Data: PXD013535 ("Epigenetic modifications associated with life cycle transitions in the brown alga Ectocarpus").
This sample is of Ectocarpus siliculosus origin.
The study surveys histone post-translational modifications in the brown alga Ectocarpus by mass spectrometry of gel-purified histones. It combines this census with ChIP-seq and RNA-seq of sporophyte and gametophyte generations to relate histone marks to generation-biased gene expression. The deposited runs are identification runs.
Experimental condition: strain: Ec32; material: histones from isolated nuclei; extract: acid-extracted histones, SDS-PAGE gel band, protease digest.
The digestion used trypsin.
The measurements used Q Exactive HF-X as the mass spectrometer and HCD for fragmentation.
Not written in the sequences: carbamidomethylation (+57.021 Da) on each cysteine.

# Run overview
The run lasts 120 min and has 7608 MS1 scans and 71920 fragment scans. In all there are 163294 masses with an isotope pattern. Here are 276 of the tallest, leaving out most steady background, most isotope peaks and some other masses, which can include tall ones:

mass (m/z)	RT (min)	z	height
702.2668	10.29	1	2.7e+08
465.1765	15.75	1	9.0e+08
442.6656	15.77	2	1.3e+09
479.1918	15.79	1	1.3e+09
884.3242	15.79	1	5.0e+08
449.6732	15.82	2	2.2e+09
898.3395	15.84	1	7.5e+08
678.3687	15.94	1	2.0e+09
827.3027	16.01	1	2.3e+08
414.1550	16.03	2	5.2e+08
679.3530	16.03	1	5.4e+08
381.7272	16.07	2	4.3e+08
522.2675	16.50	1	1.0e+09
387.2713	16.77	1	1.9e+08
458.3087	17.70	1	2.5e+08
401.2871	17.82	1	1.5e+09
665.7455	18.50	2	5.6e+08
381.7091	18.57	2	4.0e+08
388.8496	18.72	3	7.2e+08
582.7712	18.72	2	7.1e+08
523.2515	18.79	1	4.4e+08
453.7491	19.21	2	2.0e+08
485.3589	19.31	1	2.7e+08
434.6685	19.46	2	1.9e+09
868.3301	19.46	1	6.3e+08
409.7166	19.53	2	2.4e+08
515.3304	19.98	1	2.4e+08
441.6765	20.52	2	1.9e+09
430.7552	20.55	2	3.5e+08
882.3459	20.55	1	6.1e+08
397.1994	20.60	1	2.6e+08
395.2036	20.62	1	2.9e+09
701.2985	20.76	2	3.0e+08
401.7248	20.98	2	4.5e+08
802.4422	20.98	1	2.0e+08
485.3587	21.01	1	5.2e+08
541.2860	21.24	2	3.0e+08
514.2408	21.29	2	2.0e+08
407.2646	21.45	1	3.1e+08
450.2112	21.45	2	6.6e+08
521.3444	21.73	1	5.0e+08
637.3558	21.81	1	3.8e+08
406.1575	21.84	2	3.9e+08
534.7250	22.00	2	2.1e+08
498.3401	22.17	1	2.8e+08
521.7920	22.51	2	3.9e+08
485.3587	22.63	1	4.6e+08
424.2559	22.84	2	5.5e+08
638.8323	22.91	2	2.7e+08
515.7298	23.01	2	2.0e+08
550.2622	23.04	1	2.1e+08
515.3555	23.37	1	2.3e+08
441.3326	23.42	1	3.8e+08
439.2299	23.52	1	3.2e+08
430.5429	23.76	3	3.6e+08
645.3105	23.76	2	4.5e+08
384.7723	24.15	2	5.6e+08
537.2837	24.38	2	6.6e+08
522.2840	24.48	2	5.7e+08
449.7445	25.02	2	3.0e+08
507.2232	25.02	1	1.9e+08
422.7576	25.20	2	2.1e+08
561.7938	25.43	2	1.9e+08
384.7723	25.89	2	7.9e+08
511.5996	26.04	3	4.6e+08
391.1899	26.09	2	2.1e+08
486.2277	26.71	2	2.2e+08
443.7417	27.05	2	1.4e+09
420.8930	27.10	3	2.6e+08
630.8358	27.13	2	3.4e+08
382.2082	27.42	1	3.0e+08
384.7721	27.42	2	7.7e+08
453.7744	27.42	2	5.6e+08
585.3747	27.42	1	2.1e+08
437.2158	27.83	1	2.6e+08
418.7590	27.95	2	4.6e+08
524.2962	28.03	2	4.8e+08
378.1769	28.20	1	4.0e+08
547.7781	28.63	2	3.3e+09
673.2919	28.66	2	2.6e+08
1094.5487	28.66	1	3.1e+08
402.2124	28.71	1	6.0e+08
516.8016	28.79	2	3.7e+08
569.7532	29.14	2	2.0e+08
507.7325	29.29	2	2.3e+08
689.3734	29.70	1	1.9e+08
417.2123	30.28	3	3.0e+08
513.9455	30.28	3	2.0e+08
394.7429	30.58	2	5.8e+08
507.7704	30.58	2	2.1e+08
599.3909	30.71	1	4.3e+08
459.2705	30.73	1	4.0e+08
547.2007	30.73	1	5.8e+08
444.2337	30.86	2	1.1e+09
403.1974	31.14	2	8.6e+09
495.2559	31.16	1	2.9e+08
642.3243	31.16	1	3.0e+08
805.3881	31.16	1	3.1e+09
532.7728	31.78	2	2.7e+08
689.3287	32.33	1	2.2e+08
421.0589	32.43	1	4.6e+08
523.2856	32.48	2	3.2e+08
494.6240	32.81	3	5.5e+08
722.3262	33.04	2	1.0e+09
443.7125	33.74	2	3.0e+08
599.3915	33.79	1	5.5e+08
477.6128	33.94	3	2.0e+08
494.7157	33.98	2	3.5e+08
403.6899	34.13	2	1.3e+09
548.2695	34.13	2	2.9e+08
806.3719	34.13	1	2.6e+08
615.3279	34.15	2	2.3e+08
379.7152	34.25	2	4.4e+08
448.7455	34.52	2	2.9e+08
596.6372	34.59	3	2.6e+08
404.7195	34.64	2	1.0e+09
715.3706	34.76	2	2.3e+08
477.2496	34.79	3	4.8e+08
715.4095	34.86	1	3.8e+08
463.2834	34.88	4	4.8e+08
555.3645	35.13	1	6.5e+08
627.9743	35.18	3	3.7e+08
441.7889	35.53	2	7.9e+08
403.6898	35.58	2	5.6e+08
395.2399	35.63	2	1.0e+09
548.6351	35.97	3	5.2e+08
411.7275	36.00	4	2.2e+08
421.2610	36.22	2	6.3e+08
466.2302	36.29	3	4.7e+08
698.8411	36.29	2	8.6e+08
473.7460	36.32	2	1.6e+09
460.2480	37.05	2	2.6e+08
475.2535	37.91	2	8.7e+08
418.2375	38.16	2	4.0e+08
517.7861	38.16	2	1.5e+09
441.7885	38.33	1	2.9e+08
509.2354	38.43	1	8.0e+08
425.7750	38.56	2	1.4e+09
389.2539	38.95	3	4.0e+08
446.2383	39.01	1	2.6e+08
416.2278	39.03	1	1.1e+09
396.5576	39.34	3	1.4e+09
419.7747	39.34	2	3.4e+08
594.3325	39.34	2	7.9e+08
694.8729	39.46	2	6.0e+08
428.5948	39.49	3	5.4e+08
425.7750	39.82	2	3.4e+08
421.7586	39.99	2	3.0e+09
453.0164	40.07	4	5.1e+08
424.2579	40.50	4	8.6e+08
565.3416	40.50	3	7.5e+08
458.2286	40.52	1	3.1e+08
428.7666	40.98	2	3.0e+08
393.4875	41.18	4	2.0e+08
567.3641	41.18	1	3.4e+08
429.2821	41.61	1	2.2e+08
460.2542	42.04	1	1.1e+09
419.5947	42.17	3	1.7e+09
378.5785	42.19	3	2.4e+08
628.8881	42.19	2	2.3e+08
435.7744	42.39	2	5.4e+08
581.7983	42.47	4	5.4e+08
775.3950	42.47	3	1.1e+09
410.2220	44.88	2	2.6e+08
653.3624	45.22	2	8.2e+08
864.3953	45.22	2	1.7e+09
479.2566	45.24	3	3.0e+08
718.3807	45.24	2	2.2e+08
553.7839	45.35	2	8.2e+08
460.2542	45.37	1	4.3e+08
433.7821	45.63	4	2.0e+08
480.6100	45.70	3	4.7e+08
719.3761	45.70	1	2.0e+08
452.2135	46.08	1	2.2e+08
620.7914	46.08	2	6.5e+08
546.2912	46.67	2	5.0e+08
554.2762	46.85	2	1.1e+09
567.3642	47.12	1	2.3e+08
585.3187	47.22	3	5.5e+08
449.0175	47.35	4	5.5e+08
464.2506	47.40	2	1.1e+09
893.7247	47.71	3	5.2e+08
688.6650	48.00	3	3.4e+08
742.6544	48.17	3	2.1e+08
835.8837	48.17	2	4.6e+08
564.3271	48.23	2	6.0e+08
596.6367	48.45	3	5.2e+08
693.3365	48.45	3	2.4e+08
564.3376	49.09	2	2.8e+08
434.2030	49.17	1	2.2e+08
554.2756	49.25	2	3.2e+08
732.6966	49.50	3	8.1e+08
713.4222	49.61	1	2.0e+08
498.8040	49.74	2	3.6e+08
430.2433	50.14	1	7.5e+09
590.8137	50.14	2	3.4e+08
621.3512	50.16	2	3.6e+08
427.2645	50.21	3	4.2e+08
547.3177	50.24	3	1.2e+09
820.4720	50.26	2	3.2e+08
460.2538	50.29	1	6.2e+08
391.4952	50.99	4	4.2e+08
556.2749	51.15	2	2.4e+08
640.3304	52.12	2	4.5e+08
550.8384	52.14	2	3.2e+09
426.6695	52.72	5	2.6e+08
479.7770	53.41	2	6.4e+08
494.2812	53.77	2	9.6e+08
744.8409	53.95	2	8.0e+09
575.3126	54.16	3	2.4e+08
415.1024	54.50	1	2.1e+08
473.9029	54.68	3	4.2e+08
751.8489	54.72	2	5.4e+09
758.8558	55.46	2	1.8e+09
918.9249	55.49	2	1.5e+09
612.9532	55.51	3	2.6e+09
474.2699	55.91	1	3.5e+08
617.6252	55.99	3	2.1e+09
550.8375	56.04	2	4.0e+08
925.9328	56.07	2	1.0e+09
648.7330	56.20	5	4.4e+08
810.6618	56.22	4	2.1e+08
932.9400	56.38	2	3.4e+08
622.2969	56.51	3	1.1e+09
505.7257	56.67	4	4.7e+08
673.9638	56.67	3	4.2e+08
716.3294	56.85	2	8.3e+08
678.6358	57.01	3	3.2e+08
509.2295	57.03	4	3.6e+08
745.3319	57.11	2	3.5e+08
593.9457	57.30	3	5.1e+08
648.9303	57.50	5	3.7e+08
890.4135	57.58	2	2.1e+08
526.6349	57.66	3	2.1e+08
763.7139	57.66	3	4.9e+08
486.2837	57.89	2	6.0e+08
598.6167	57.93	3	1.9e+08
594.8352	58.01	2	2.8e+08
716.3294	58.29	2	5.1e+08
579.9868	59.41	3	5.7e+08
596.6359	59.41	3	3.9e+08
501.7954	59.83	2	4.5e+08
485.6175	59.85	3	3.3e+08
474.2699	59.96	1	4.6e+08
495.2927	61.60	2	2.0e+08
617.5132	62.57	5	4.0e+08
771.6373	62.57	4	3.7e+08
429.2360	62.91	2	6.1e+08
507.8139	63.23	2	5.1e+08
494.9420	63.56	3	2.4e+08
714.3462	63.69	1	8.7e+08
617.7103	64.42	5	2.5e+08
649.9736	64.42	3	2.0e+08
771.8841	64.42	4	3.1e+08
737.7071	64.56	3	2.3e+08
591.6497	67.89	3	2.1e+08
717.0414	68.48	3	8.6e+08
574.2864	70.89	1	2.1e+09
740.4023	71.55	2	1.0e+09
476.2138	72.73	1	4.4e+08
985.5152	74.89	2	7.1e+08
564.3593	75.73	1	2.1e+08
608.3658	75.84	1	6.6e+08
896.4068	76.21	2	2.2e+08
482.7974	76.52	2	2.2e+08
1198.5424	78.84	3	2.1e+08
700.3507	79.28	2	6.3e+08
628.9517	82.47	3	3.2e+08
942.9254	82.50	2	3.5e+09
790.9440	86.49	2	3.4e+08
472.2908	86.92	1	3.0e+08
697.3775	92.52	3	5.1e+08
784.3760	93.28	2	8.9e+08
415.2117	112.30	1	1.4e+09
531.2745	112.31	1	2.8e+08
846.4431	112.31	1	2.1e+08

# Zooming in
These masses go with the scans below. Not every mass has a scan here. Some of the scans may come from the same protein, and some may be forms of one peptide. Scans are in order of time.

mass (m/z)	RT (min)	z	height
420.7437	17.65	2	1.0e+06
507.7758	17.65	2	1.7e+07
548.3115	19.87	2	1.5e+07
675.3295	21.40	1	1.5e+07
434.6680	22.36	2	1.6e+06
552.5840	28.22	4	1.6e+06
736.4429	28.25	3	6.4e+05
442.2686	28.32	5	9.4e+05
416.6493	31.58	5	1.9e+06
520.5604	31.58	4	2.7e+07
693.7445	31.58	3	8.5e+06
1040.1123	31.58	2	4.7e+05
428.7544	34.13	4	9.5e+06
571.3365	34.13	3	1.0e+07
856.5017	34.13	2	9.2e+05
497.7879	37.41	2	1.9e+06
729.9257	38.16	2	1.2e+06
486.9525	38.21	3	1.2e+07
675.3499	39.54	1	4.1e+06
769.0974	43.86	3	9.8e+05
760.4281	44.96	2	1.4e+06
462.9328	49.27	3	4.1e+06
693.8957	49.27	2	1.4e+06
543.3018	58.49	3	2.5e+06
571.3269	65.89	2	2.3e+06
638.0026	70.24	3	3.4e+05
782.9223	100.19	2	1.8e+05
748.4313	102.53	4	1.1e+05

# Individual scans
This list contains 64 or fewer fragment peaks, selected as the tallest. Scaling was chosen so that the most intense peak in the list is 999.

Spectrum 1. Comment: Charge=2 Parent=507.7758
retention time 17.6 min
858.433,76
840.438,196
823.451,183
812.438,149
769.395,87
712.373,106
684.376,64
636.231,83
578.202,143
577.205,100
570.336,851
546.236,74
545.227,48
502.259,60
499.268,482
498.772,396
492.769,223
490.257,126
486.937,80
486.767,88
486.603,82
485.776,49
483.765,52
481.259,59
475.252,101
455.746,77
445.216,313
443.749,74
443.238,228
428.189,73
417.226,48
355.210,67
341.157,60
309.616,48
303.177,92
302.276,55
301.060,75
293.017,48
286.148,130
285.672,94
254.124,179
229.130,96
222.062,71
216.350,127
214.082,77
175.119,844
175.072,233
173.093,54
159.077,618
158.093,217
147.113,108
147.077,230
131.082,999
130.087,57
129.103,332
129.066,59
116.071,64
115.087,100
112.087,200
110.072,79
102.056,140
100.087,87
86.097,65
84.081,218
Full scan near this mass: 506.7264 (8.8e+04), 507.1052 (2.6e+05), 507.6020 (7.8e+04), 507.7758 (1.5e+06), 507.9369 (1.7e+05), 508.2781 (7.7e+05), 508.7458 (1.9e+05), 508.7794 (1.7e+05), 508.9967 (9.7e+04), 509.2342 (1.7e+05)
Interpreted peaks: 175.119 y1 | 303.177 y3 | 570.336 y6 | 285.672 y6^2+ | 175.072 b2 | 445.216 b5 | 712.373 b8 | 769.395 b9 | 840.438 b10 | 158.093 y1-NH3 | 229.130 y2-NH3 | 286.148 y3-NH3 | 355.210 y7-NH3^2+ | 823.451 y9-NH3 | 455.746 y10-NH3^2+ | 214.082 b3-H2O | 428.189 b5-NH3 | 147.077 a2 | 684.376 a8 | 812.438 a10 | 498.772 parent-H2O^2+ | 499.268 parent-NH3^2+ | 129.066 GA internal | 112.087 immonium R-NH3
Top hit: SSGGRPAVGAR (confidence 98%)
Protein: Uncharacterized protein (Esi_0042_0127, D7G0T4)

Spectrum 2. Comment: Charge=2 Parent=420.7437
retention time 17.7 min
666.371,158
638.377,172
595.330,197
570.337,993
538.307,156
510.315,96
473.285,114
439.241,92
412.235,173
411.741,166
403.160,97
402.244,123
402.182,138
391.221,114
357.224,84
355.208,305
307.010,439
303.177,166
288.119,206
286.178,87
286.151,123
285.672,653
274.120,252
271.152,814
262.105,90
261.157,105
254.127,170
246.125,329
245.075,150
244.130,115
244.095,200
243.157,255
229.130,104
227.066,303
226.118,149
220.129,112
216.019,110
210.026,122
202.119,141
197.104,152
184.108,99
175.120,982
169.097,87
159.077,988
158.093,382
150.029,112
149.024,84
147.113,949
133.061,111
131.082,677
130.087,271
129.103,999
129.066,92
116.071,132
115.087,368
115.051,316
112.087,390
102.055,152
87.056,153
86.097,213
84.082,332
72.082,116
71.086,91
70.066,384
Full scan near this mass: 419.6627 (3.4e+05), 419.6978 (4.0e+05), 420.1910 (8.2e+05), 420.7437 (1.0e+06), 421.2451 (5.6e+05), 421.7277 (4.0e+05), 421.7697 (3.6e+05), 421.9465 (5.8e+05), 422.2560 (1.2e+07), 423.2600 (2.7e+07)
Against scan 1, the neutral mass is about 174.06 Da lighter. The two peak together, so the shorter may have broken off the longer in the ion source. Recurring here: that scan's y1, y3, y6 and y6^2+. Shifted by that mass: scan 1's b5 to 271.152 (b3 here), b8 to 538.307 (b6 here), b9 to 595.330 (b7 here), b10 to 666.371 (b8 here).
Interpreted peaks: 175.120 y1 | 303.177 y3 | 402.244 y4 | 473.285 y5 | 570.337 y6 | 285.672 y6^2+ | 115.051 b2 | 271.152 b3 | 439.241 b5 | 538.307 b6 | 595.330 b7 | 666.371 b8 | 158.093 y1-NH3 | 229.130 y2-NH3 | 286.151 y3-NH3 | 355.208 y7-NH3^2+ | 254.127 b3-NH3 | 87.056 a2 | 243.157 a3 | 510.315 a6 | 638.377 a8 | 411.741 parent-H2O^2+ | 412.235 parent-NH3^2+ | 129.066 GA internal | 169.097 PA internal | 70.066 immonium P | 72.082 immonium V | 112.087 immonium R-NH3
Top hit: GGRPAVGAR (confidence 99%)
Protein: Uncharacterized protein (Esi_0042_0127, D7G0T4)

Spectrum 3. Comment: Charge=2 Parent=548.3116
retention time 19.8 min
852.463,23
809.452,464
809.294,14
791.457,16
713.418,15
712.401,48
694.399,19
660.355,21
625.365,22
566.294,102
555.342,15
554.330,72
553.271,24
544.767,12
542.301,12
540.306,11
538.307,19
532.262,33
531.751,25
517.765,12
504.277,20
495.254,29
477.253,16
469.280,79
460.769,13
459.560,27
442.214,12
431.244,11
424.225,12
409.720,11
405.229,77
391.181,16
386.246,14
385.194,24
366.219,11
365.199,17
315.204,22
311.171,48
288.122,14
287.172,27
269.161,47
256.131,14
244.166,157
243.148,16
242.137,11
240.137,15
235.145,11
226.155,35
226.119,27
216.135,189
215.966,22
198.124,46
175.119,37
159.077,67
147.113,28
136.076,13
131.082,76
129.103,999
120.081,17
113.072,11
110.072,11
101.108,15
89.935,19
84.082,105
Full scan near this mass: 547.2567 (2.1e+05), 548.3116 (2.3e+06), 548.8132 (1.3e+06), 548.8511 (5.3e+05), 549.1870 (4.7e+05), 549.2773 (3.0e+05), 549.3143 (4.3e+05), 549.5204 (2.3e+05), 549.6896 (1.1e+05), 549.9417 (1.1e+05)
Interpreted peaks: 147.113 y1 | 244.166 y2 | 315.204 y3 | 386.246 y4 | 554.330 y6 | 625.365 y7 | 712.401 y8 | 809.452 y9 | 405.229 y9^2+ | 469.280 y10^2+ | 159.077 b2 | 287.172 b3 | 542.301 b6 | 852.463 b10 | 129.103 y1-H2O | 226.155 y2-H2O | 694.399 y8-H2O | 460.769 y10-NH3^2+ | 504.277 y11-NH3^2+ | 269.161 b3-H2O | 366.219 b4-H2O | 311.171 b7-H2O^2+ | 131.082 a2 | 240.137 APA internal | 256.131 PSA internal | 495.254 PSAPAA internal | 84.082 immonium K-NH3 | 101.108 immonium K
Top hit: ASKPSAPAAAPK (confidence 99%)
Protein: Uncharacterized protein (Esi_0042_0127, D7G0T4)

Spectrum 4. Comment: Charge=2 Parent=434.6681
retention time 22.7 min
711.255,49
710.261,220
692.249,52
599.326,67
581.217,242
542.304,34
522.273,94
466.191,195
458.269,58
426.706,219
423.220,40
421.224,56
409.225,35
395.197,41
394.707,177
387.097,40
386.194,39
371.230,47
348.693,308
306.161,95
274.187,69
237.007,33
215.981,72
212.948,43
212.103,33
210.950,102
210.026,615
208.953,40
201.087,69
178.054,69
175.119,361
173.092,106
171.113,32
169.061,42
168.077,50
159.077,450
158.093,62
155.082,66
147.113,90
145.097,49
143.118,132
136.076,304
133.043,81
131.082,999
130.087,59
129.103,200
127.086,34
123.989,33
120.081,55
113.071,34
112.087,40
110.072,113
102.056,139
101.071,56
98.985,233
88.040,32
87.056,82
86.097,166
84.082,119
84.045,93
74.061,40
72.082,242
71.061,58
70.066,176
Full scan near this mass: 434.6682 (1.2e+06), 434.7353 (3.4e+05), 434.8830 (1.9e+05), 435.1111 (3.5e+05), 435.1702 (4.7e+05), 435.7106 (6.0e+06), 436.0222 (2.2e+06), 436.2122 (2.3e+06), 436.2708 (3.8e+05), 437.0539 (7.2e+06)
Interpreted peaks: no assignments
Top hit: unassigned

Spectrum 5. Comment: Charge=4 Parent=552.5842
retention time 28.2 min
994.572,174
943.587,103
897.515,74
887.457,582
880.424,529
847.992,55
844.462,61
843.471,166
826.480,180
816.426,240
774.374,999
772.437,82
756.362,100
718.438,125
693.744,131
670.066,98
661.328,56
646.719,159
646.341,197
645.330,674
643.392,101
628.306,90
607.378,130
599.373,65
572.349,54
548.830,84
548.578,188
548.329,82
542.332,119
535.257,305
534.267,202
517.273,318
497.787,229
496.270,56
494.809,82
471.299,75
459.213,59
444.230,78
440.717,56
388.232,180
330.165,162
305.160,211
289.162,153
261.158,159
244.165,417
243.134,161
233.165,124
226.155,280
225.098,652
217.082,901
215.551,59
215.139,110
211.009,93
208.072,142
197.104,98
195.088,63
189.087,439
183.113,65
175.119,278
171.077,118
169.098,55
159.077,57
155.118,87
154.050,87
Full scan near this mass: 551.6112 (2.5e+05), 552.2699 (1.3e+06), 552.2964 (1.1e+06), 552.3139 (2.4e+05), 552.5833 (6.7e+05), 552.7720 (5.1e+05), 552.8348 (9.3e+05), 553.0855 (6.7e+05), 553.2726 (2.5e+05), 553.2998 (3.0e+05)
Interpreted peaks: 244.165 y2 | 471.299 y4 | 542.332 y5 | 826.480 y8 | 897.515 y9 | 994.572 y10 | 497.787 y10^2+ | 670.066 y20^3+ | 693.744 y21^3+ | 494.809 b10^2+ | 607.378 b12^2+ | 226.155 y2-H2O | 847.992 y17-NH3^2+ | 183.113 b2-NH3 | 548.329 parent-NH3^4+ | 548.578 parent-NH3^4+ iso1 | 548.830 parent-NH3^4+ iso2
Top hit: KAAPKPRPAAPKPAGNIANLPK (confidence 90%)
Protein: Uncharacterized protein (Esi_0042_0127, D7G0T4)

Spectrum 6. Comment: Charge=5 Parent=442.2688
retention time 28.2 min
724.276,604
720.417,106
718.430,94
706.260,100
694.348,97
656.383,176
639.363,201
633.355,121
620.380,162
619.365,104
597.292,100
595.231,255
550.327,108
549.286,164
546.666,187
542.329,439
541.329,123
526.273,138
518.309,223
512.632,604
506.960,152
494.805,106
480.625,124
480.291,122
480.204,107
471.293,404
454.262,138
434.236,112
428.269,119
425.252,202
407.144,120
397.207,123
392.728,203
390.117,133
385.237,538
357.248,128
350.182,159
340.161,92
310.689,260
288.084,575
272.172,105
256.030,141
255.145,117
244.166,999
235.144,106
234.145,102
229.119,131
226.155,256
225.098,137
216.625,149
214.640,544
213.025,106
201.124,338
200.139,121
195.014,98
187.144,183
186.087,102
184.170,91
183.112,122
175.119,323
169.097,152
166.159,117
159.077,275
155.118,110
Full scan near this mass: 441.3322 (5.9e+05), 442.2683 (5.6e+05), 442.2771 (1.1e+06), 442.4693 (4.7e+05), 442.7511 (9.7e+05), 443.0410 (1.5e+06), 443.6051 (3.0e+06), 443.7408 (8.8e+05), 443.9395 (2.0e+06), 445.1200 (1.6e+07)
Same neutral mass as scan 5, at another charge and at about the same time. Recurring here: that scan's b10^2+, y2, y4 and y5.
Interpreted peaks: 244.166 y2 | 357.248 y3 | 471.293 y4 | 542.329 y5 | 385.237 y7^2+ | 200.139 b2 | 494.805 b10^2+ | 480.291 b15^3+ | 518.309 b16^3+ | 226.155 y2-H2O | 454.262 y4-NH3 | 183.112 b2-NH3 | 340.161 PAGN internal | 480.625 b15^3+ iso1
Top hit: KAAPKPRPAAPKPAGNIANLPK (confidence 90%)
Protein: Uncharacterized protein (Esi_0042_0127, D7G0T4)

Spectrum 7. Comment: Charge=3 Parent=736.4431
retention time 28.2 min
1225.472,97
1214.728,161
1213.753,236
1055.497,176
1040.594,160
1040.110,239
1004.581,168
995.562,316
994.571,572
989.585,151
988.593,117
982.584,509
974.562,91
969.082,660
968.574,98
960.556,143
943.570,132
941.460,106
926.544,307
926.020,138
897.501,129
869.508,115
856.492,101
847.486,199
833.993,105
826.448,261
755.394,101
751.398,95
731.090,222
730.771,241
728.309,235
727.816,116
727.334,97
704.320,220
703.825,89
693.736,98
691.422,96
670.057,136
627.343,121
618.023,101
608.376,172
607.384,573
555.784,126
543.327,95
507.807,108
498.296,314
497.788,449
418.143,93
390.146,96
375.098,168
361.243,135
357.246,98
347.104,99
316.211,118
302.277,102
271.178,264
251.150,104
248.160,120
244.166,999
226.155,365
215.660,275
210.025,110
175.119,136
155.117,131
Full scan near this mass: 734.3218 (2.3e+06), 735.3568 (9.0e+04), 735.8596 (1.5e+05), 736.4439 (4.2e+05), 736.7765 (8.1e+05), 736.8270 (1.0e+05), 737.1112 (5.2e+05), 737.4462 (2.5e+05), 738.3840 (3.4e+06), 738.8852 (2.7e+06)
The same neutral mass as scan 5, in a different charge state and at about the same time. Recurring here: scan 5's b12^2+, y2, y9, y10 and y10^2+.
Interpreted peaks: 244.166 y2 | 357.246 y3 | 897.501 y9 | 994.571 y10 | 497.788 y10^2+ | 856.492 y17^2+ | 969.082 y19^2+ | 1004.581 y20^2+ | 1040.110 y21^2+ | 271.178 b3 | 988.593 b10 | 543.327 b11^2+ | 1213.753 b12 | 607.384 b12^2+ | 691.422 b14^2+ | 982.584 b20^2+ | 226.155 y2-H2O | 960.556 y19-NH3^2+ | 730.771 parent-NH3^3+
Top hit: KAAPKPRPAAPKPAGNIANLPK (confidence 99%)
Protein: Uncharacterized protein (Esi_0042_0127, D7G0T4)

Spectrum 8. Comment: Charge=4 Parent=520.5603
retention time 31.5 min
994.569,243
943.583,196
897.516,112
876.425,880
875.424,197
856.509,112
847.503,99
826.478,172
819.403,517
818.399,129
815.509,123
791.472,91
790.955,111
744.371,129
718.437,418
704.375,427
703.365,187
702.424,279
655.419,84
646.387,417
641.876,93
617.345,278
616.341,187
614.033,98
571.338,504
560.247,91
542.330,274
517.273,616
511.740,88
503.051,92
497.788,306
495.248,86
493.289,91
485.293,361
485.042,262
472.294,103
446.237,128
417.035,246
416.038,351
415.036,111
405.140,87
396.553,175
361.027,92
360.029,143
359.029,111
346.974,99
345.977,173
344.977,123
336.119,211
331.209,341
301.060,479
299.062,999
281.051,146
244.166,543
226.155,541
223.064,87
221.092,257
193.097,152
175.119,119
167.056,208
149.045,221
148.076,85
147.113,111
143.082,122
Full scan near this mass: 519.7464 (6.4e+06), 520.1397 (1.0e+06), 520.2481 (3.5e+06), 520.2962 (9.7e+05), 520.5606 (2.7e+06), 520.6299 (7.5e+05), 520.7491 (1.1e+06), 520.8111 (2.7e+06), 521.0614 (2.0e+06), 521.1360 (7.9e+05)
Compared with scan 7, the neutral mass is about 128.10 Da lighter. Shared peaks include scan 7's y2, y9, y10, y10^2+ and y17^2+. Shifted by that mass: scan 7's b3 to 143.082 (b2 here).
Interpreted peaks: 147.113 y1 | 244.166 y2 | 542.330 y5 | 655.419 y6 | 826.478 y8 | 897.516 y9 | 994.569 y10 | 497.788 y10^2+ | 856.509 y17^2+ | 571.338 y17^3+ | 614.033 y18^3+ | 646.387 y19^3+ | 485.042 y19^4+ | 143.082 b2 | 718.437 b7 | 226.155 y2-H2O | 493.289 PRPAA internal | 485.293 y19^4+ iso1
Top hit: AAPKPRPAAPKPAGNIANLPK (confidence 99%)
Protein: Uncharacterized protein (Esi_0042_0127, D7G0T4)

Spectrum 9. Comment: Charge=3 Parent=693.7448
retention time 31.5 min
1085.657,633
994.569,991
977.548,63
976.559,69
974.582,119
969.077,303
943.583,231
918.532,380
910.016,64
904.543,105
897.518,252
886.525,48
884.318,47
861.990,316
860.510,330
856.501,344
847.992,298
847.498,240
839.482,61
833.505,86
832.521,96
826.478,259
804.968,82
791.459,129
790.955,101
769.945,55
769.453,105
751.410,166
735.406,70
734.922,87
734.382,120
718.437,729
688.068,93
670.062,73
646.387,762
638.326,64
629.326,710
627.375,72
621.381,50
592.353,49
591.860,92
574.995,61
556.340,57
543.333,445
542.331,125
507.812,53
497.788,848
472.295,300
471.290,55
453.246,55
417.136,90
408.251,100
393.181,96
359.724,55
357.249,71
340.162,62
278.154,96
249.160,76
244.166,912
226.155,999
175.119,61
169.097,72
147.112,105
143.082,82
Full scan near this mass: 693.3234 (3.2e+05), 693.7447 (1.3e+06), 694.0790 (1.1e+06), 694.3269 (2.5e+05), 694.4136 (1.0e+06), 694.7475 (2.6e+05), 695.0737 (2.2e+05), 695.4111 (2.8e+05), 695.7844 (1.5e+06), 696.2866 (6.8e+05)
Same neutral mass as scan 8, at another charge and at about the same time. Recurring here: that scan's y2, y5, y8, y9, y10, y10^2+, y17^2+ and y19^3+.
Interpreted peaks: 147.112 y1 | 244.166 y2 | 357.249 y3 | 471.290 y4 | 542.331 y5 | 769.453 y7 | 826.478 y8 | 897.518 y9 | 994.569 y10 | 497.788 y10^2+ | 856.501 y17^2+ | 969.077 y19^2+ | 646.387 y19^3+ | 670.062 y20^3+ | 143.082 b2 | 621.381 b6 | 718.437 b7 | 359.724 b7^2+ | 860.510 b9 | 1085.657 b11 | 543.333 b11^2+ | 591.860 b12^2+ | 627.375 b13^2+ | 804.968 b17^2+ | 861.990 b18^2+ | 918.532 b19^2+ | 226.155 y2-H2O | 977.548 y10-NH3 | 847.992 y17-NH3^2+ | 910.016 b19-NH3^2+ | 832.521 a9 | 688.068 parent-NH3^3+ | 169.097 AP internal | 340.162 PAGN internal | 453.246 PAGNI internal
Top hit: AAPKPRPAAPKPAGNIANLPK (confidence 99%)
Protein: Uncharacterized protein (Esi_0042_0127, D7G0T4)

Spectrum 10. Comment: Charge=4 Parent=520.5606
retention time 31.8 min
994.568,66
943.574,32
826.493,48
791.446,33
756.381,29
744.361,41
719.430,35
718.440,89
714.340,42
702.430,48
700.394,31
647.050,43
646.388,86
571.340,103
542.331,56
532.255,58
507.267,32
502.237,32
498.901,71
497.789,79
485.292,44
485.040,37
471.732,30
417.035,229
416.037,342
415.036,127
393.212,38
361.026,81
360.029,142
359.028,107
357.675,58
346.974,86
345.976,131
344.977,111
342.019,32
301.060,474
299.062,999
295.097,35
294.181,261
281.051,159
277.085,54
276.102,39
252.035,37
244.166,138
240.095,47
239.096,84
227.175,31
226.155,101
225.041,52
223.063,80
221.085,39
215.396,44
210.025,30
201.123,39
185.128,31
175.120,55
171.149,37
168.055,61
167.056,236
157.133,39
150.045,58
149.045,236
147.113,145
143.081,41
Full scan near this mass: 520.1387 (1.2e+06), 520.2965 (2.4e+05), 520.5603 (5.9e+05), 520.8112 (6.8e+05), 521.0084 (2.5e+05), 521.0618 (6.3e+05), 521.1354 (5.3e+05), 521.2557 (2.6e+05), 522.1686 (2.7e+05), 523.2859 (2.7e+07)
The same neutral mass as scan 9, in a different charge state and at about the same time. Shared peaks include scan 9's b2, b7, y1, y2, y5, y10, y10^2+ and y19^3+.
Interpreted peaks: 147.113 y1 | 244.166 y2 | 542.331 y5 | 994.568 y10 | 497.789 y10^2+ | 571.340 y17^3+ | 646.388 y19^3+ | 485.040 y19^4+ | 143.081 b2 | 718.440 b7 | 226.155 y2-H2O | 485.292 y19^4+ iso1
Top hit: AAPKPRPAAPKPAGNIANLPK (confidence 90%)
Protein: Uncharacterized protein (Esi_0042_0127, D7G0T4)

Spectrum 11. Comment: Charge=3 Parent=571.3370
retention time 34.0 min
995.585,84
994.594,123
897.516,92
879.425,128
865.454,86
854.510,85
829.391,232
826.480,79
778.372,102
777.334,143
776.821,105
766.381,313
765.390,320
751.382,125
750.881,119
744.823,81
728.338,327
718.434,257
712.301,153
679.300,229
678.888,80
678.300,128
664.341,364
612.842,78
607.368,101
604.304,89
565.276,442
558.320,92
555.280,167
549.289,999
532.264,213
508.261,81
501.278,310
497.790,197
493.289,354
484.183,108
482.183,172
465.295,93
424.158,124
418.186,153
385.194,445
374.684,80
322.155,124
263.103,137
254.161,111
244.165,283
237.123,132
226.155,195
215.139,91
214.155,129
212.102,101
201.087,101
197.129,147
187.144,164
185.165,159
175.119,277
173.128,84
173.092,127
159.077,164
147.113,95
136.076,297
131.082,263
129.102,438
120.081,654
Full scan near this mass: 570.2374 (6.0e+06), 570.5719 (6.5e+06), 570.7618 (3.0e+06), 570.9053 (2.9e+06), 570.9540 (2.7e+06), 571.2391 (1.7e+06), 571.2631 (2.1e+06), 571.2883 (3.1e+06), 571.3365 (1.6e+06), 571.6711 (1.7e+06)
Against scan 8, the neutral mass is about 367.22 Da lighter. Shared peaks include that scan's y1, y2, y8, y9 and y10^2+.
Interpreted peaks: 147.113 y1 | 244.165 y2 | 826.480 y8 | 897.516 y9 | 497.790 y10^2+ | 254.161 b2 | 493.289 b5 | 718.434 b7 | 129.102 y1-H2O | 226.155 y2-H2O | 612.842 b13-NH3^2+ | 465.295 a5
Top hit: PRPAAPKPAGNIANLPK (confidence 90%)
Protein: Uncharacterized protein (Esi_0042_0127, D7G0T4)

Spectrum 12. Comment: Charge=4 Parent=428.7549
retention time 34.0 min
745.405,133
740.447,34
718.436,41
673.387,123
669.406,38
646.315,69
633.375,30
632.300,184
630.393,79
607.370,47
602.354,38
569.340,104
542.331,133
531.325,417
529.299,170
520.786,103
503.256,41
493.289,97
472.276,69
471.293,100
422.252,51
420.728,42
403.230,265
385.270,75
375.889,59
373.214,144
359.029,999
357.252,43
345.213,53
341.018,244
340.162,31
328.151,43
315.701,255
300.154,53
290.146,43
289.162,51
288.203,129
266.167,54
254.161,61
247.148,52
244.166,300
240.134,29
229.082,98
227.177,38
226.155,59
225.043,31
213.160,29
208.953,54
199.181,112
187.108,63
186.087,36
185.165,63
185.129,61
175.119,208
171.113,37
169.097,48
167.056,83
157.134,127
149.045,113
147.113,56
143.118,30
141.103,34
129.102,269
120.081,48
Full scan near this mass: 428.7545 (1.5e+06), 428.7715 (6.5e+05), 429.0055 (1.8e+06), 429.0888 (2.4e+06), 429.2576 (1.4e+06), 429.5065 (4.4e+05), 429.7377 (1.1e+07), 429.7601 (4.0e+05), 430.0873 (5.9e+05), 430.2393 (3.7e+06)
The same neutral mass as scan 11, in a different charge state and at about the same time. Shared peaks include that scan's b2, b5, b7, y1 and y2.
Interpreted peaks: 147.113 y1 | 244.166 y2 | 357.252 y3 | 471.293 y4 | 542.331 y5 | 254.161 b2 | 422.252 b4 | 493.289 b5 | 247.148 b5^2+ | 718.436 b7 | 472.276 b10^2+ | 529.299 b11^2+ | 129.102 y1-H2O | 226.155 y2-H2O | 520.786 b11-NH3^2+
Top hit: PRPAAPKPAGNIANLPK (confidence 99%)
Protein: Uncharacterized protein (Esi_0042_0127, D7G0T4)

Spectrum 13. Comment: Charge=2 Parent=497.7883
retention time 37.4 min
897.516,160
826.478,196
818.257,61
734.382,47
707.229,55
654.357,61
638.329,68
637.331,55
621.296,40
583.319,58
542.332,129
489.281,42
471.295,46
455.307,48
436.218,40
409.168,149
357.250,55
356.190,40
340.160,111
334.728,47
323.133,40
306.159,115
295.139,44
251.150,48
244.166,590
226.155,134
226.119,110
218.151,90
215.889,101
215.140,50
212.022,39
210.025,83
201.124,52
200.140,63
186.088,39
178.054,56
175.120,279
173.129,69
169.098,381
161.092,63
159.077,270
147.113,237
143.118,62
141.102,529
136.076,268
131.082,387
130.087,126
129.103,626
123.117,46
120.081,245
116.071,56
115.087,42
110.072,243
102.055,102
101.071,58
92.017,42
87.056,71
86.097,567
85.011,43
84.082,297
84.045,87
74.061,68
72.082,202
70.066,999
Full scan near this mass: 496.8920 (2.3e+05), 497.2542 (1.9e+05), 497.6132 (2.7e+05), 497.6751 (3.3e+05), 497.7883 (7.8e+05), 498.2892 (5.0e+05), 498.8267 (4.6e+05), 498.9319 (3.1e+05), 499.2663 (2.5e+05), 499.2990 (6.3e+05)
Compared with scan 11, the neutral mass is about 717.43 Da lighter. Recurring here: scan 11's y1, y2, y8 and y9.
Interpreted peaks: 147.113 y1 | 244.166 y2 | 357.250 y3 | 471.295 y4 | 542.332 y5 | 826.478 y8 | 897.516 y9 | 169.098 b2 | 226.119 b3 | 340.160 b4 | 638.329 b7 | 129.103 y1-H2O | 130.087 y1-NH3 | 226.155 y2-H2O | 323.133 b4-NH3 | 436.218 b5-NH3 | 621.296 b7-NH3 | 734.382 b8-NH3 | 141.102 a2 | 489.281 parent-NH3^2+ | 186.088 AN internal | 70.066 immonium P | 84.082 immonium K-NH3 | 86.097 immonium L/I | 87.056 immonium N
Top hit: PAGNIANLPK (confidence 99%)
Protein: Uncharacterized protein (Esi_0042_0127, D7G0T4)

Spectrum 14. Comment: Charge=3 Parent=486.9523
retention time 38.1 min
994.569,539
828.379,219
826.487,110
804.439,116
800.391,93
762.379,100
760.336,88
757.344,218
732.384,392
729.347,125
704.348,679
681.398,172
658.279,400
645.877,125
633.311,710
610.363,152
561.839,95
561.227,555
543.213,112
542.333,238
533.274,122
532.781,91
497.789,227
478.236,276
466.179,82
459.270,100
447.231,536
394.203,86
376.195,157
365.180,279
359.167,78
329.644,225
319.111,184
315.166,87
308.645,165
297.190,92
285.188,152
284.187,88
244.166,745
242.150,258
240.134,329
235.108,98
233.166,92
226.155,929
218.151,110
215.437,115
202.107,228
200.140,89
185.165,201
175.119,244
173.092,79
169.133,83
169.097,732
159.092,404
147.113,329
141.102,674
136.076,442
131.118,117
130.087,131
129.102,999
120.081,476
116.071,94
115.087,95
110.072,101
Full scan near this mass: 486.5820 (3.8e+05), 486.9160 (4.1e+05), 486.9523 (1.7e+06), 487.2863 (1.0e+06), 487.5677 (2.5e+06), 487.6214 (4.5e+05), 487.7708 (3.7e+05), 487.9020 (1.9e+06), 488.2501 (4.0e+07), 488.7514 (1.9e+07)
Against scan 11, this peptide measures about 253.15 Da lighter. Recurring here: that scan's y1, y2, y8 and y10^2+. Moved by the same mass: that scan's b5 to 240.134 (b3 here).
Interpreted peaks: 147.113 y1 | 244.166 y2 | 542.333 y5 | 826.487 y8 | 994.569 y10 | 497.789 y10^2+ | 561.839 y11^2+ | 610.363 y12^2+ | 645.877 y13^2+ | 681.398 y14^2+ | 169.097 b2 | 240.134 b3 | 804.439 b9 | 459.270 b10^2+ | 129.102 y1-H2O | 130.087 y1-NH3 | 226.155 y2-H2O | 141.102 a2 | 297.190 APK internal
Top hit: PAAPKPAGNIANLPK (confidence 99%)
Protein: Uncharacterized protein (Esi_0042_0127, D7G0T4)

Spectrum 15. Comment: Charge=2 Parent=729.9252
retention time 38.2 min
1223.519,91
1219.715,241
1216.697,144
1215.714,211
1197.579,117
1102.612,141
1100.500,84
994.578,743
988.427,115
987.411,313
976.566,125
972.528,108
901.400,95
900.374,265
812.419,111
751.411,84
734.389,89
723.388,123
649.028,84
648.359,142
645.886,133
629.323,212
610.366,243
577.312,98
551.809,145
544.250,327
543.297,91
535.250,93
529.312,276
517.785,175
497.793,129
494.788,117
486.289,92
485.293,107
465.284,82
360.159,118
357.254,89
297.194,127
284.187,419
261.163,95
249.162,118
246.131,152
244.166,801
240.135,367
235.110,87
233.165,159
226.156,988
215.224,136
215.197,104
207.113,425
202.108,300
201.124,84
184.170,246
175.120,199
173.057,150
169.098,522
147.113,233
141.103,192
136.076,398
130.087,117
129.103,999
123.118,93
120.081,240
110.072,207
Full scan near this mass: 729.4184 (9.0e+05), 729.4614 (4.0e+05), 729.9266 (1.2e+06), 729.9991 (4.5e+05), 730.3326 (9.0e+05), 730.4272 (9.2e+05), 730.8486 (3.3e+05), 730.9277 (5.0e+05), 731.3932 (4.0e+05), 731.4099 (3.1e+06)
Same neutral mass as scan 14, at another charge and at about the same time. Recurring here: scan 14's b2, b3, y1, y2, y10, y10^2+, y12^2+ and y13^2+.
Interpreted peaks: 147.113 y1 | 244.166 y2 | 357.254 y3 | 994.578 y10 | 497.793 y10^2+ | 1219.715 y12 | 610.366 y12^2+ | 645.886 y13^2+ | 169.098 b2 | 240.135 b3 | 465.284 b5 | 494.788 b11^2+ | 1102.612 b12 | 551.809 b12^2+ | 1215.714 b13 | 129.103 y1-H2O | 130.087 y1-NH3 | 226.156 y2-H2O | 543.297 b12-NH3^2+ | 648.359 b14-NH3^2+ | 141.103 a2 | 297.194 APK internal
Top hit: PAAPKPAGNIANLPK (confidence 99%)
Protein: Uncharacterized protein (Esi_0042_0127, D7G0T4)

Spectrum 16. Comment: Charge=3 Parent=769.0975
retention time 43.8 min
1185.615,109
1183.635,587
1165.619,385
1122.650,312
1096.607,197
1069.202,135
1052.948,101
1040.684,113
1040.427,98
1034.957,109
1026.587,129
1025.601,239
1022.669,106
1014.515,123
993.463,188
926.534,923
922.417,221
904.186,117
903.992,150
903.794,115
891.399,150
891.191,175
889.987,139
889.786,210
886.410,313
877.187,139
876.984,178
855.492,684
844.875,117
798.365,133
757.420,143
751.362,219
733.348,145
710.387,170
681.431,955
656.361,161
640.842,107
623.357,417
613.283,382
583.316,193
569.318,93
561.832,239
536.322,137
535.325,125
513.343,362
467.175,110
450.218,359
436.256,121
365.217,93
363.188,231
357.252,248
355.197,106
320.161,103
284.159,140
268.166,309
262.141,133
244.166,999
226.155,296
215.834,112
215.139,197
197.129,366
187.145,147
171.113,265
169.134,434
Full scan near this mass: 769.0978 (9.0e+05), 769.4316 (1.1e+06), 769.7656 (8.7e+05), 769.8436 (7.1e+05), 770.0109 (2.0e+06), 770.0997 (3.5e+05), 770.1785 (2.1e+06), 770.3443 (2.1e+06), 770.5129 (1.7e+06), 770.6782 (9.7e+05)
Interpreted peaks: 513.343 y5 | 681.431 y7 | 855.492 y9 | 926.534 y10 | 1025.601 y11 | 1122.650 y12 | 561.832 y12^2+ | 215.139 b2 | 1096.607 b12 | 1183.635 b13 | 640.842 b14^2+ | 197.129 b2-H2O | 284.159 b3-H2O | 1165.619 b13-H2O | 583.316 b13-H2O^2+ | 187.145 a2 | 268.166 PVA internal | 355.197 ASPV internal | 365.217 PAPV internal | 436.256 PAPVA internal | 535.325 PAPVAV internal | 536.322 PKPAAA internal
Top hit: ITSTASPKPAAASPVASSPAPVAVK (confidence 90%)
Protein: Uncharacterized protein (Esi_0042_0127, D7G0T4)

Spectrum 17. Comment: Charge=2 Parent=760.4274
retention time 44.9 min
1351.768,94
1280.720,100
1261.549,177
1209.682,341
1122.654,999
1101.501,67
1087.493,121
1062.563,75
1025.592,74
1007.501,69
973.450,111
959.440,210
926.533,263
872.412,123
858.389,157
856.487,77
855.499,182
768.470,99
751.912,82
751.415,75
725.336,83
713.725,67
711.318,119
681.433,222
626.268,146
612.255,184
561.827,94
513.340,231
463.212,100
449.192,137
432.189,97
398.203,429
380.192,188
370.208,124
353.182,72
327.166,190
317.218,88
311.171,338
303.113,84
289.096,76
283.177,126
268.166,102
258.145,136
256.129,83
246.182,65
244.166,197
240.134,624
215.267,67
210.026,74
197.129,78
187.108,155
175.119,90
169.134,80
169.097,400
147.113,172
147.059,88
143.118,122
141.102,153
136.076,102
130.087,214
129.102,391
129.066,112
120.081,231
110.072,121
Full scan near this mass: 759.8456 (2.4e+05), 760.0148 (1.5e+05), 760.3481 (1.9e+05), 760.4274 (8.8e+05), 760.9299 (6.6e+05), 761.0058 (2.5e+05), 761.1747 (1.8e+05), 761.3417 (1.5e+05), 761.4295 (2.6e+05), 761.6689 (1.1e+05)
Against scan 16, this peptide measures about 785.43 Da lighter. Shared peaks include scan 16's y5, y7, y9, y10, y11, y12 and y12^2+. Moved by the same mass: that scan's b12 to 311.171 (b4 here), b13 to 398.203 (b5 here).
Interpreted peaks: 147.113 y1 | 246.182 y2 | 317.218 y3 | 513.340 y5 | 681.433 y7 | 768.470 y8 | 855.499 y9 | 926.533 y10 | 1025.592 y11 | 1122.654 y12 | 561.827 y12^2+ | 1209.682 y13 | 1280.720 y14 | 1351.768 y15 | 169.097 b2 | 240.134 b3 | 311.171 b4 | 398.203 b5 | 129.102 y1-H2O | 130.087 y1-NH3 | 380.192 b5-H2O | 141.102 a2 | 283.177 a4 | 370.208 a5 | 751.415 parent-H2O^2+ | 751.912 parent-NH3^2+ | 169.134 PV-CO internal | 197.129 PV internal | 256.129 ASP internal | 258.145 VAS internal | 268.166 PVA internal | 327.166 AASP internal | 353.182 SPAP internal
Top hit: PAAASPVASSPAPVAVK (confidence 99%)
Protein: Uncharacterized protein (Esi_0042_0127, D7G0T4)

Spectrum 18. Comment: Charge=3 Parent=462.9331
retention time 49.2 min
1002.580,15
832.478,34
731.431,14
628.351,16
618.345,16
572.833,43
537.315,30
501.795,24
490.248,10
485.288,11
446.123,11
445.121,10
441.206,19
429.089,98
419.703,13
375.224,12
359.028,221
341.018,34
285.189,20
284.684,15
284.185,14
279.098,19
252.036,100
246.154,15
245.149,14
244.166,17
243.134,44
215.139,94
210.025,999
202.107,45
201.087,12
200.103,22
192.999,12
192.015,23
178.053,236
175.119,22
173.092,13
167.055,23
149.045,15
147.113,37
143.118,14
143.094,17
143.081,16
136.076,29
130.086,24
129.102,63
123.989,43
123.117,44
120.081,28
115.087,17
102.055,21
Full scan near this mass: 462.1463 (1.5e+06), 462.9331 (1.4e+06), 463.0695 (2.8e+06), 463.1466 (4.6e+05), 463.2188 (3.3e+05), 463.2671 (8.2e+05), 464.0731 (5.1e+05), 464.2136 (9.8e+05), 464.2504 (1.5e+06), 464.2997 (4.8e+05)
Interpreted peaks: 147.113 y1 | 375.224 y3 | 490.248 y4 | 618.345 y5 | 731.431 y6 | 832.478 y7 | 1002.580 y9 | 501.795 y9^2+ | 537.315 y10^2+ | 572.833 y11^2+ | 243.134 b2 | 129.102 y1-H2O | 130.086 y1-NH3 | 628.351 y12-H2O^2+ | 215.139 a2 | 102.055 immonium E
Top hit: LEAAGLTLKDVEK (confidence 90%)
Protein: Uncharacterized protein (Esi_0042_0127, D7G0T4)

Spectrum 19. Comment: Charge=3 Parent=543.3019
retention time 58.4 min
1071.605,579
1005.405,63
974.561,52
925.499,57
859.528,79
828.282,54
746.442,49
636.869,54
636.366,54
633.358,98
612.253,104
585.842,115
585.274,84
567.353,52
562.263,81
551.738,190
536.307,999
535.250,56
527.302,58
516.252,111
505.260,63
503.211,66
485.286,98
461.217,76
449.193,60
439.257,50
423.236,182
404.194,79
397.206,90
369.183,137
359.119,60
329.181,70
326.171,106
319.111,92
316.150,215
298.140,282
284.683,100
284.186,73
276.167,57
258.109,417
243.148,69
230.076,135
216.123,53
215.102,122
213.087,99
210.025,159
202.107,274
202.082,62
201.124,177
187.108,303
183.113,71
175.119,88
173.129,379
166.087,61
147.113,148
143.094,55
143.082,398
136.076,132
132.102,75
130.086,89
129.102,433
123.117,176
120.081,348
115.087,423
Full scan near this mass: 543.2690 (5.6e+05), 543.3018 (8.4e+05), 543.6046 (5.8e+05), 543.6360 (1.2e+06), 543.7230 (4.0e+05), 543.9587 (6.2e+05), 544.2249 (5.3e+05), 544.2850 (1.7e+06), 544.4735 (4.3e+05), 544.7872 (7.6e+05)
Interpreted peaks: 147.113 y1 | 505.260 y4 | 633.358 y5 | 746.442 y6 | 859.528 y7 | 974.561 y8 | 1071.605 y9 | 536.307 y9^2+ | 585.842 y10^2+ | 636.366 y11^2+ | 143.082 b2 | 258.109 b3 | 129.102 y1-H2O | 130.086 y1-NH3 | 527.302 y9-H2O^2+ | 115.087 a2 | 298.140 DVT-H2O internal | 316.150 DVT internal | 326.171 PDL internal | 439.257 PDLL internal | 567.353 PDLLK internal | 636.869 y11^2+ iso1
Top hit: AADVTVPDLLKQTEK (confidence 99%)
Protein: Uncharacterized protein (Esi_0042_0127, D7G0T4)

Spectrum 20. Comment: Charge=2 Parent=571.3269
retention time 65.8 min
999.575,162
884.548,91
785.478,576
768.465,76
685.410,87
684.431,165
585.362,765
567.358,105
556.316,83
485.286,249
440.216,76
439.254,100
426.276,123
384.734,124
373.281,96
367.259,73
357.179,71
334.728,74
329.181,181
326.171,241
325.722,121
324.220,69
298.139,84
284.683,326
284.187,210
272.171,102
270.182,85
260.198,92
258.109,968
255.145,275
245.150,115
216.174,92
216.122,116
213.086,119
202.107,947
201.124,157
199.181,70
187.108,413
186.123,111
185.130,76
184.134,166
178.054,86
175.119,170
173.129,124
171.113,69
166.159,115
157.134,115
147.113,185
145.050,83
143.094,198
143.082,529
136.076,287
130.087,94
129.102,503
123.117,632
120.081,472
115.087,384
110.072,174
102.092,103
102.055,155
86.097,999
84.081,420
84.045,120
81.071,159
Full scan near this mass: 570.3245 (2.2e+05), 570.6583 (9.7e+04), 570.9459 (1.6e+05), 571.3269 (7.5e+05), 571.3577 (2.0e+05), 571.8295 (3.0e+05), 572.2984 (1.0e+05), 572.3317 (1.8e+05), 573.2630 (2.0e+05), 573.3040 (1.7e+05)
Against scan 19, the neutral mass is about 486.24 Da lighter. Shared peaks include that scan's b2, b3 and y1. Shifted by that mass: scan 19's y6 to 260.198 (y2 here), y7 to 373.281 (y3 here), y9 to 585.362 (y5 here).
Interpreted peaks: 147.113 y1 | 260.198 y2 | 373.281 y3 | 585.362 y5 | 684.431 y6 | 785.478 y7 | 884.548 y8 | 999.575 y9 | 143.082 b2 | 258.109 b3 | 357.179 b4 | 129.102 y1-H2O | 130.087 y1-NH3 | 440.216 b5-H2O | 115.087 a2 | 329.181 a4 | 326.171 PDL internal | 439.254 PDLL internal | 84.081 immonium K-NH3 | 86.097 immonium L/I
Top hit: AADVTVPDLLK (confidence 99%)
Protein: Uncharacterized protein (Esi_0042_0127, D7G0T4)

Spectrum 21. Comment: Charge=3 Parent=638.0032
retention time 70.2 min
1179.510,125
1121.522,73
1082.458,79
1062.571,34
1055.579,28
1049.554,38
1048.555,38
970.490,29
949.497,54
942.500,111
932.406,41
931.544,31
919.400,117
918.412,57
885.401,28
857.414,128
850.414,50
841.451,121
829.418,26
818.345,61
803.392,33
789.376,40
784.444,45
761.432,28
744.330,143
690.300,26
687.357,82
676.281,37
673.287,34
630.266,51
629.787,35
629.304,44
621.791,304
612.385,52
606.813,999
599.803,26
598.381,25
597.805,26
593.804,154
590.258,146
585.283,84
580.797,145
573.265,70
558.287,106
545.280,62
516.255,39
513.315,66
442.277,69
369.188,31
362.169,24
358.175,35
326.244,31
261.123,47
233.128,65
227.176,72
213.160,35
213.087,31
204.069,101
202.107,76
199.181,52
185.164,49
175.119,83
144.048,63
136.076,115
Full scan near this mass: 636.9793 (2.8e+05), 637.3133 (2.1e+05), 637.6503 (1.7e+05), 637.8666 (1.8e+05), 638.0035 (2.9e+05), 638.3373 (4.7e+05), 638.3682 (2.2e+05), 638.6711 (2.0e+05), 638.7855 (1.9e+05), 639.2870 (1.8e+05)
Interpreted peaks: 175.119 y1 | 442.277 y4 | 513.315 y5 | 612.385 y6 | 841.451 y9 | 942.500 y10 | 1055.579 y11 | 673.287 b6 | 744.330 b7 | 857.414 b8 | 970.490 b9 | 829.418 a8 | 136.076 immonium Y
Top hit: HSGLDYAIITGGDVAPLGR (confidence 99%)
Protein: AAA+ ATPase domain-containing protein (Esi_0003_0145, D7FW02)

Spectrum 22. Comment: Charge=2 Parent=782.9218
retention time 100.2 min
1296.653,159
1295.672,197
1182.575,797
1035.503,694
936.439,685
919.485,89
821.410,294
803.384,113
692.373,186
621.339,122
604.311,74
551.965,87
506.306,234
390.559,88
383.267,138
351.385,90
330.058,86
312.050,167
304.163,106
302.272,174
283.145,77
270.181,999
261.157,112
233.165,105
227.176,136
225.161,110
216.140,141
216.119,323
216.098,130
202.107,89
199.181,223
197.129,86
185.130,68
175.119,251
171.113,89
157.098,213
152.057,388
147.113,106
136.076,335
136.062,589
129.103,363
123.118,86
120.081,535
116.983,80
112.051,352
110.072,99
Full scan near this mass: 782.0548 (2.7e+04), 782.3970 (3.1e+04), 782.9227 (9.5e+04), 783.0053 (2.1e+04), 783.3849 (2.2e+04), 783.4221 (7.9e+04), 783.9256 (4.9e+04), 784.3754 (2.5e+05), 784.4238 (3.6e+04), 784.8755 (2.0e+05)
Interpreted peaks: 175.119 y1 | 506.306 y4 | 621.339 y5 | 692.373 y6 | 821.410 y7 | 936.439 y8 | 1035.503 y9 | 1182.575 y10 | 1295.672 y11 | 157.098 b2 | 270.181 b3 | 383.267 b4 | 604.311 y5-NH3 | 129.103 a2 | 199.181 LL-CO internal | 227.176 LL internal | 233.165 LF-CO internal | 261.157 LF internal | 120.081 immonium F
Top hit: GVLLFVDEADAFLR (confidence 99%)
Protein: AAA+ ATPase domain-containing protein (Esi_0003_0145, D7FW02)

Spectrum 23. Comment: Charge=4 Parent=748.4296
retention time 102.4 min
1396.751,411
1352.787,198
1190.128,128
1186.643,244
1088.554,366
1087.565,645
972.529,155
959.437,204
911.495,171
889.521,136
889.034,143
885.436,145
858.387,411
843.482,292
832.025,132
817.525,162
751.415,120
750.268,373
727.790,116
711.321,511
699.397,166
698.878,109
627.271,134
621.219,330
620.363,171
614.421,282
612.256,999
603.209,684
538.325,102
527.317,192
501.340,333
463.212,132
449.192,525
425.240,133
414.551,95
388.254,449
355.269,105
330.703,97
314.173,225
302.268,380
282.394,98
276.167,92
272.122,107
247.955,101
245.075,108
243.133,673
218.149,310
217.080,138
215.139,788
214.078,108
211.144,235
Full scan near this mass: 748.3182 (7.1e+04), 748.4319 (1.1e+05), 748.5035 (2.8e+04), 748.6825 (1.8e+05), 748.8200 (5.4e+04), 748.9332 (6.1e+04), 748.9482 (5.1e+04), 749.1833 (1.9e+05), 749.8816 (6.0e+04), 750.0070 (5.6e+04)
Interpreted peaks: 218.149 y2 | 388.254 y4 | 501.340 y5 | 614.421 y6 | 843.482 y8 | 972.529 y9 | 1087.565 y10 | 1186.643 y11 | 1396.751 y13 | 698.878 y13^2+ | 243.133 b2 | 314.173 b3 | 215.139 a2 | 272.122 EAA internal | 355.269 KLL internal | 425.240 PLVD internal
Top hit: LEAAGLTLKDVEKLLPLVDENDLIGLAK (confidence 90%)
Protein: Uncharacterized protein (Esi_0042_0127, D7G0T4)

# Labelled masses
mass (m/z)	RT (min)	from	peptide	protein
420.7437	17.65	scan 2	GGRPAVGAR	Uncharacterized protein (D7G0T4)
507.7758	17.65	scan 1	SSGGRPAVGAR	Uncharacterized protein (D7G0T4)
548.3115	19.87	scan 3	ASKPSAPAAAPK	Uncharacterized protein (D7G0T4)
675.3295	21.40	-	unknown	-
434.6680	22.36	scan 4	unknown	-
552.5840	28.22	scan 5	KAAPKPRPAAPKPAGNIANLPK	Uncharacterized protein (D7G0T4)
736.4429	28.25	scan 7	KAAPKPRPAAPKPAGNIANLPK	Uncharacterized protein (D7G0T4)
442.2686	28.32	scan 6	KAAPKPRPAAPKPAGNIANLPK	Uncharacterized protein (D7G0T4)
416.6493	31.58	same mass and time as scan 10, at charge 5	AAPKPRPAAPKPAGNIANLPK	Uncharacterized protein (D7G0T4)
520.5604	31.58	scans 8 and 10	AAPKPRPAAPKPAGNIANLPK	Uncharacterized protein (D7G0T4)
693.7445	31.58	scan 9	AAPKPRPAAPKPAGNIANLPK	Uncharacterized protein (D7G0T4)
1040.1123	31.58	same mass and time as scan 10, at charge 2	AAPKPRPAAPKPAGNIANLPK	Uncharacterized protein (D7G0T4)
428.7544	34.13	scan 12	PRPAAPKPAGNIANLPK	Uncharacterized protein (D7G0T4)
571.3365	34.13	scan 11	PRPAAPKPAGNIANLPK	Uncharacterized protein (D7G0T4)
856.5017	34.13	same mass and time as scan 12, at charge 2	PRPAAPKPAGNIANLPK	Uncharacterized protein (D7G0T4)
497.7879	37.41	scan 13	PAGNIANLPK	Uncharacterized protein (D7G0T4)
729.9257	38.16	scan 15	PAAPKPAGNIANLPK	Uncharacterized protein (D7G0T4)
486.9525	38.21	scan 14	PAAPKPAGNIANLPK	Uncharacterized protein (D7G0T4)
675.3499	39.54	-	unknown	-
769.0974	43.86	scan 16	ITSTASPKPAAASPVASSPAPVAVK	Uncharacterized protein (D7G0T4)
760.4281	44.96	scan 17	PAAASPVASSPAPVAVK	Uncharacterized protein (D7G0T4)
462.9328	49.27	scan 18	LEAAGLTLKDVEK	Uncharacterized protein (D7G0T4)
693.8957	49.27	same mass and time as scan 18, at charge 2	LEAAGLTLKDVEK	Uncharacterized protein (D7G0T4)
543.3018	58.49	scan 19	AADVTVPDLLKQTEK	Uncharacterized protein (D7G0T4)
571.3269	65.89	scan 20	AADVTVPDLLK	Uncharacterized protein (D7G0T4)
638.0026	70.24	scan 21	HSGLDYAIITGGDVAPLGR	AAA+ ATPase domain-containing protein (D7FW02)
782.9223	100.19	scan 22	GVLLFVDEADAFLR	AAA+ ATPase domain-containing protein (D7FW02)
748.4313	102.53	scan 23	LEAAGLTLKDVEKLLPLVDENDLIGLAK	Uncharacterized protein (D7G0T4)

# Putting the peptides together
- Scans 1, 2, 3, 5, 6, 7, 8, 9, 10, 11, 12, 13, 14, 15, 16, 17, 18, 19, 20 and 23: 14 peptides of Uncharacterized protein (Esi_0042_0127, D7G0T4). These scans cover residues 43-57, 73-100, 198-245 and 263-284 of its 286 residues.
- Scans 21 and 22: 2 peptides of AAA+ ATPase domain-containing protein (Esi_0003_0145, D7FW02). These scans cover residues 386-404 and 423-436 of its 509 residues.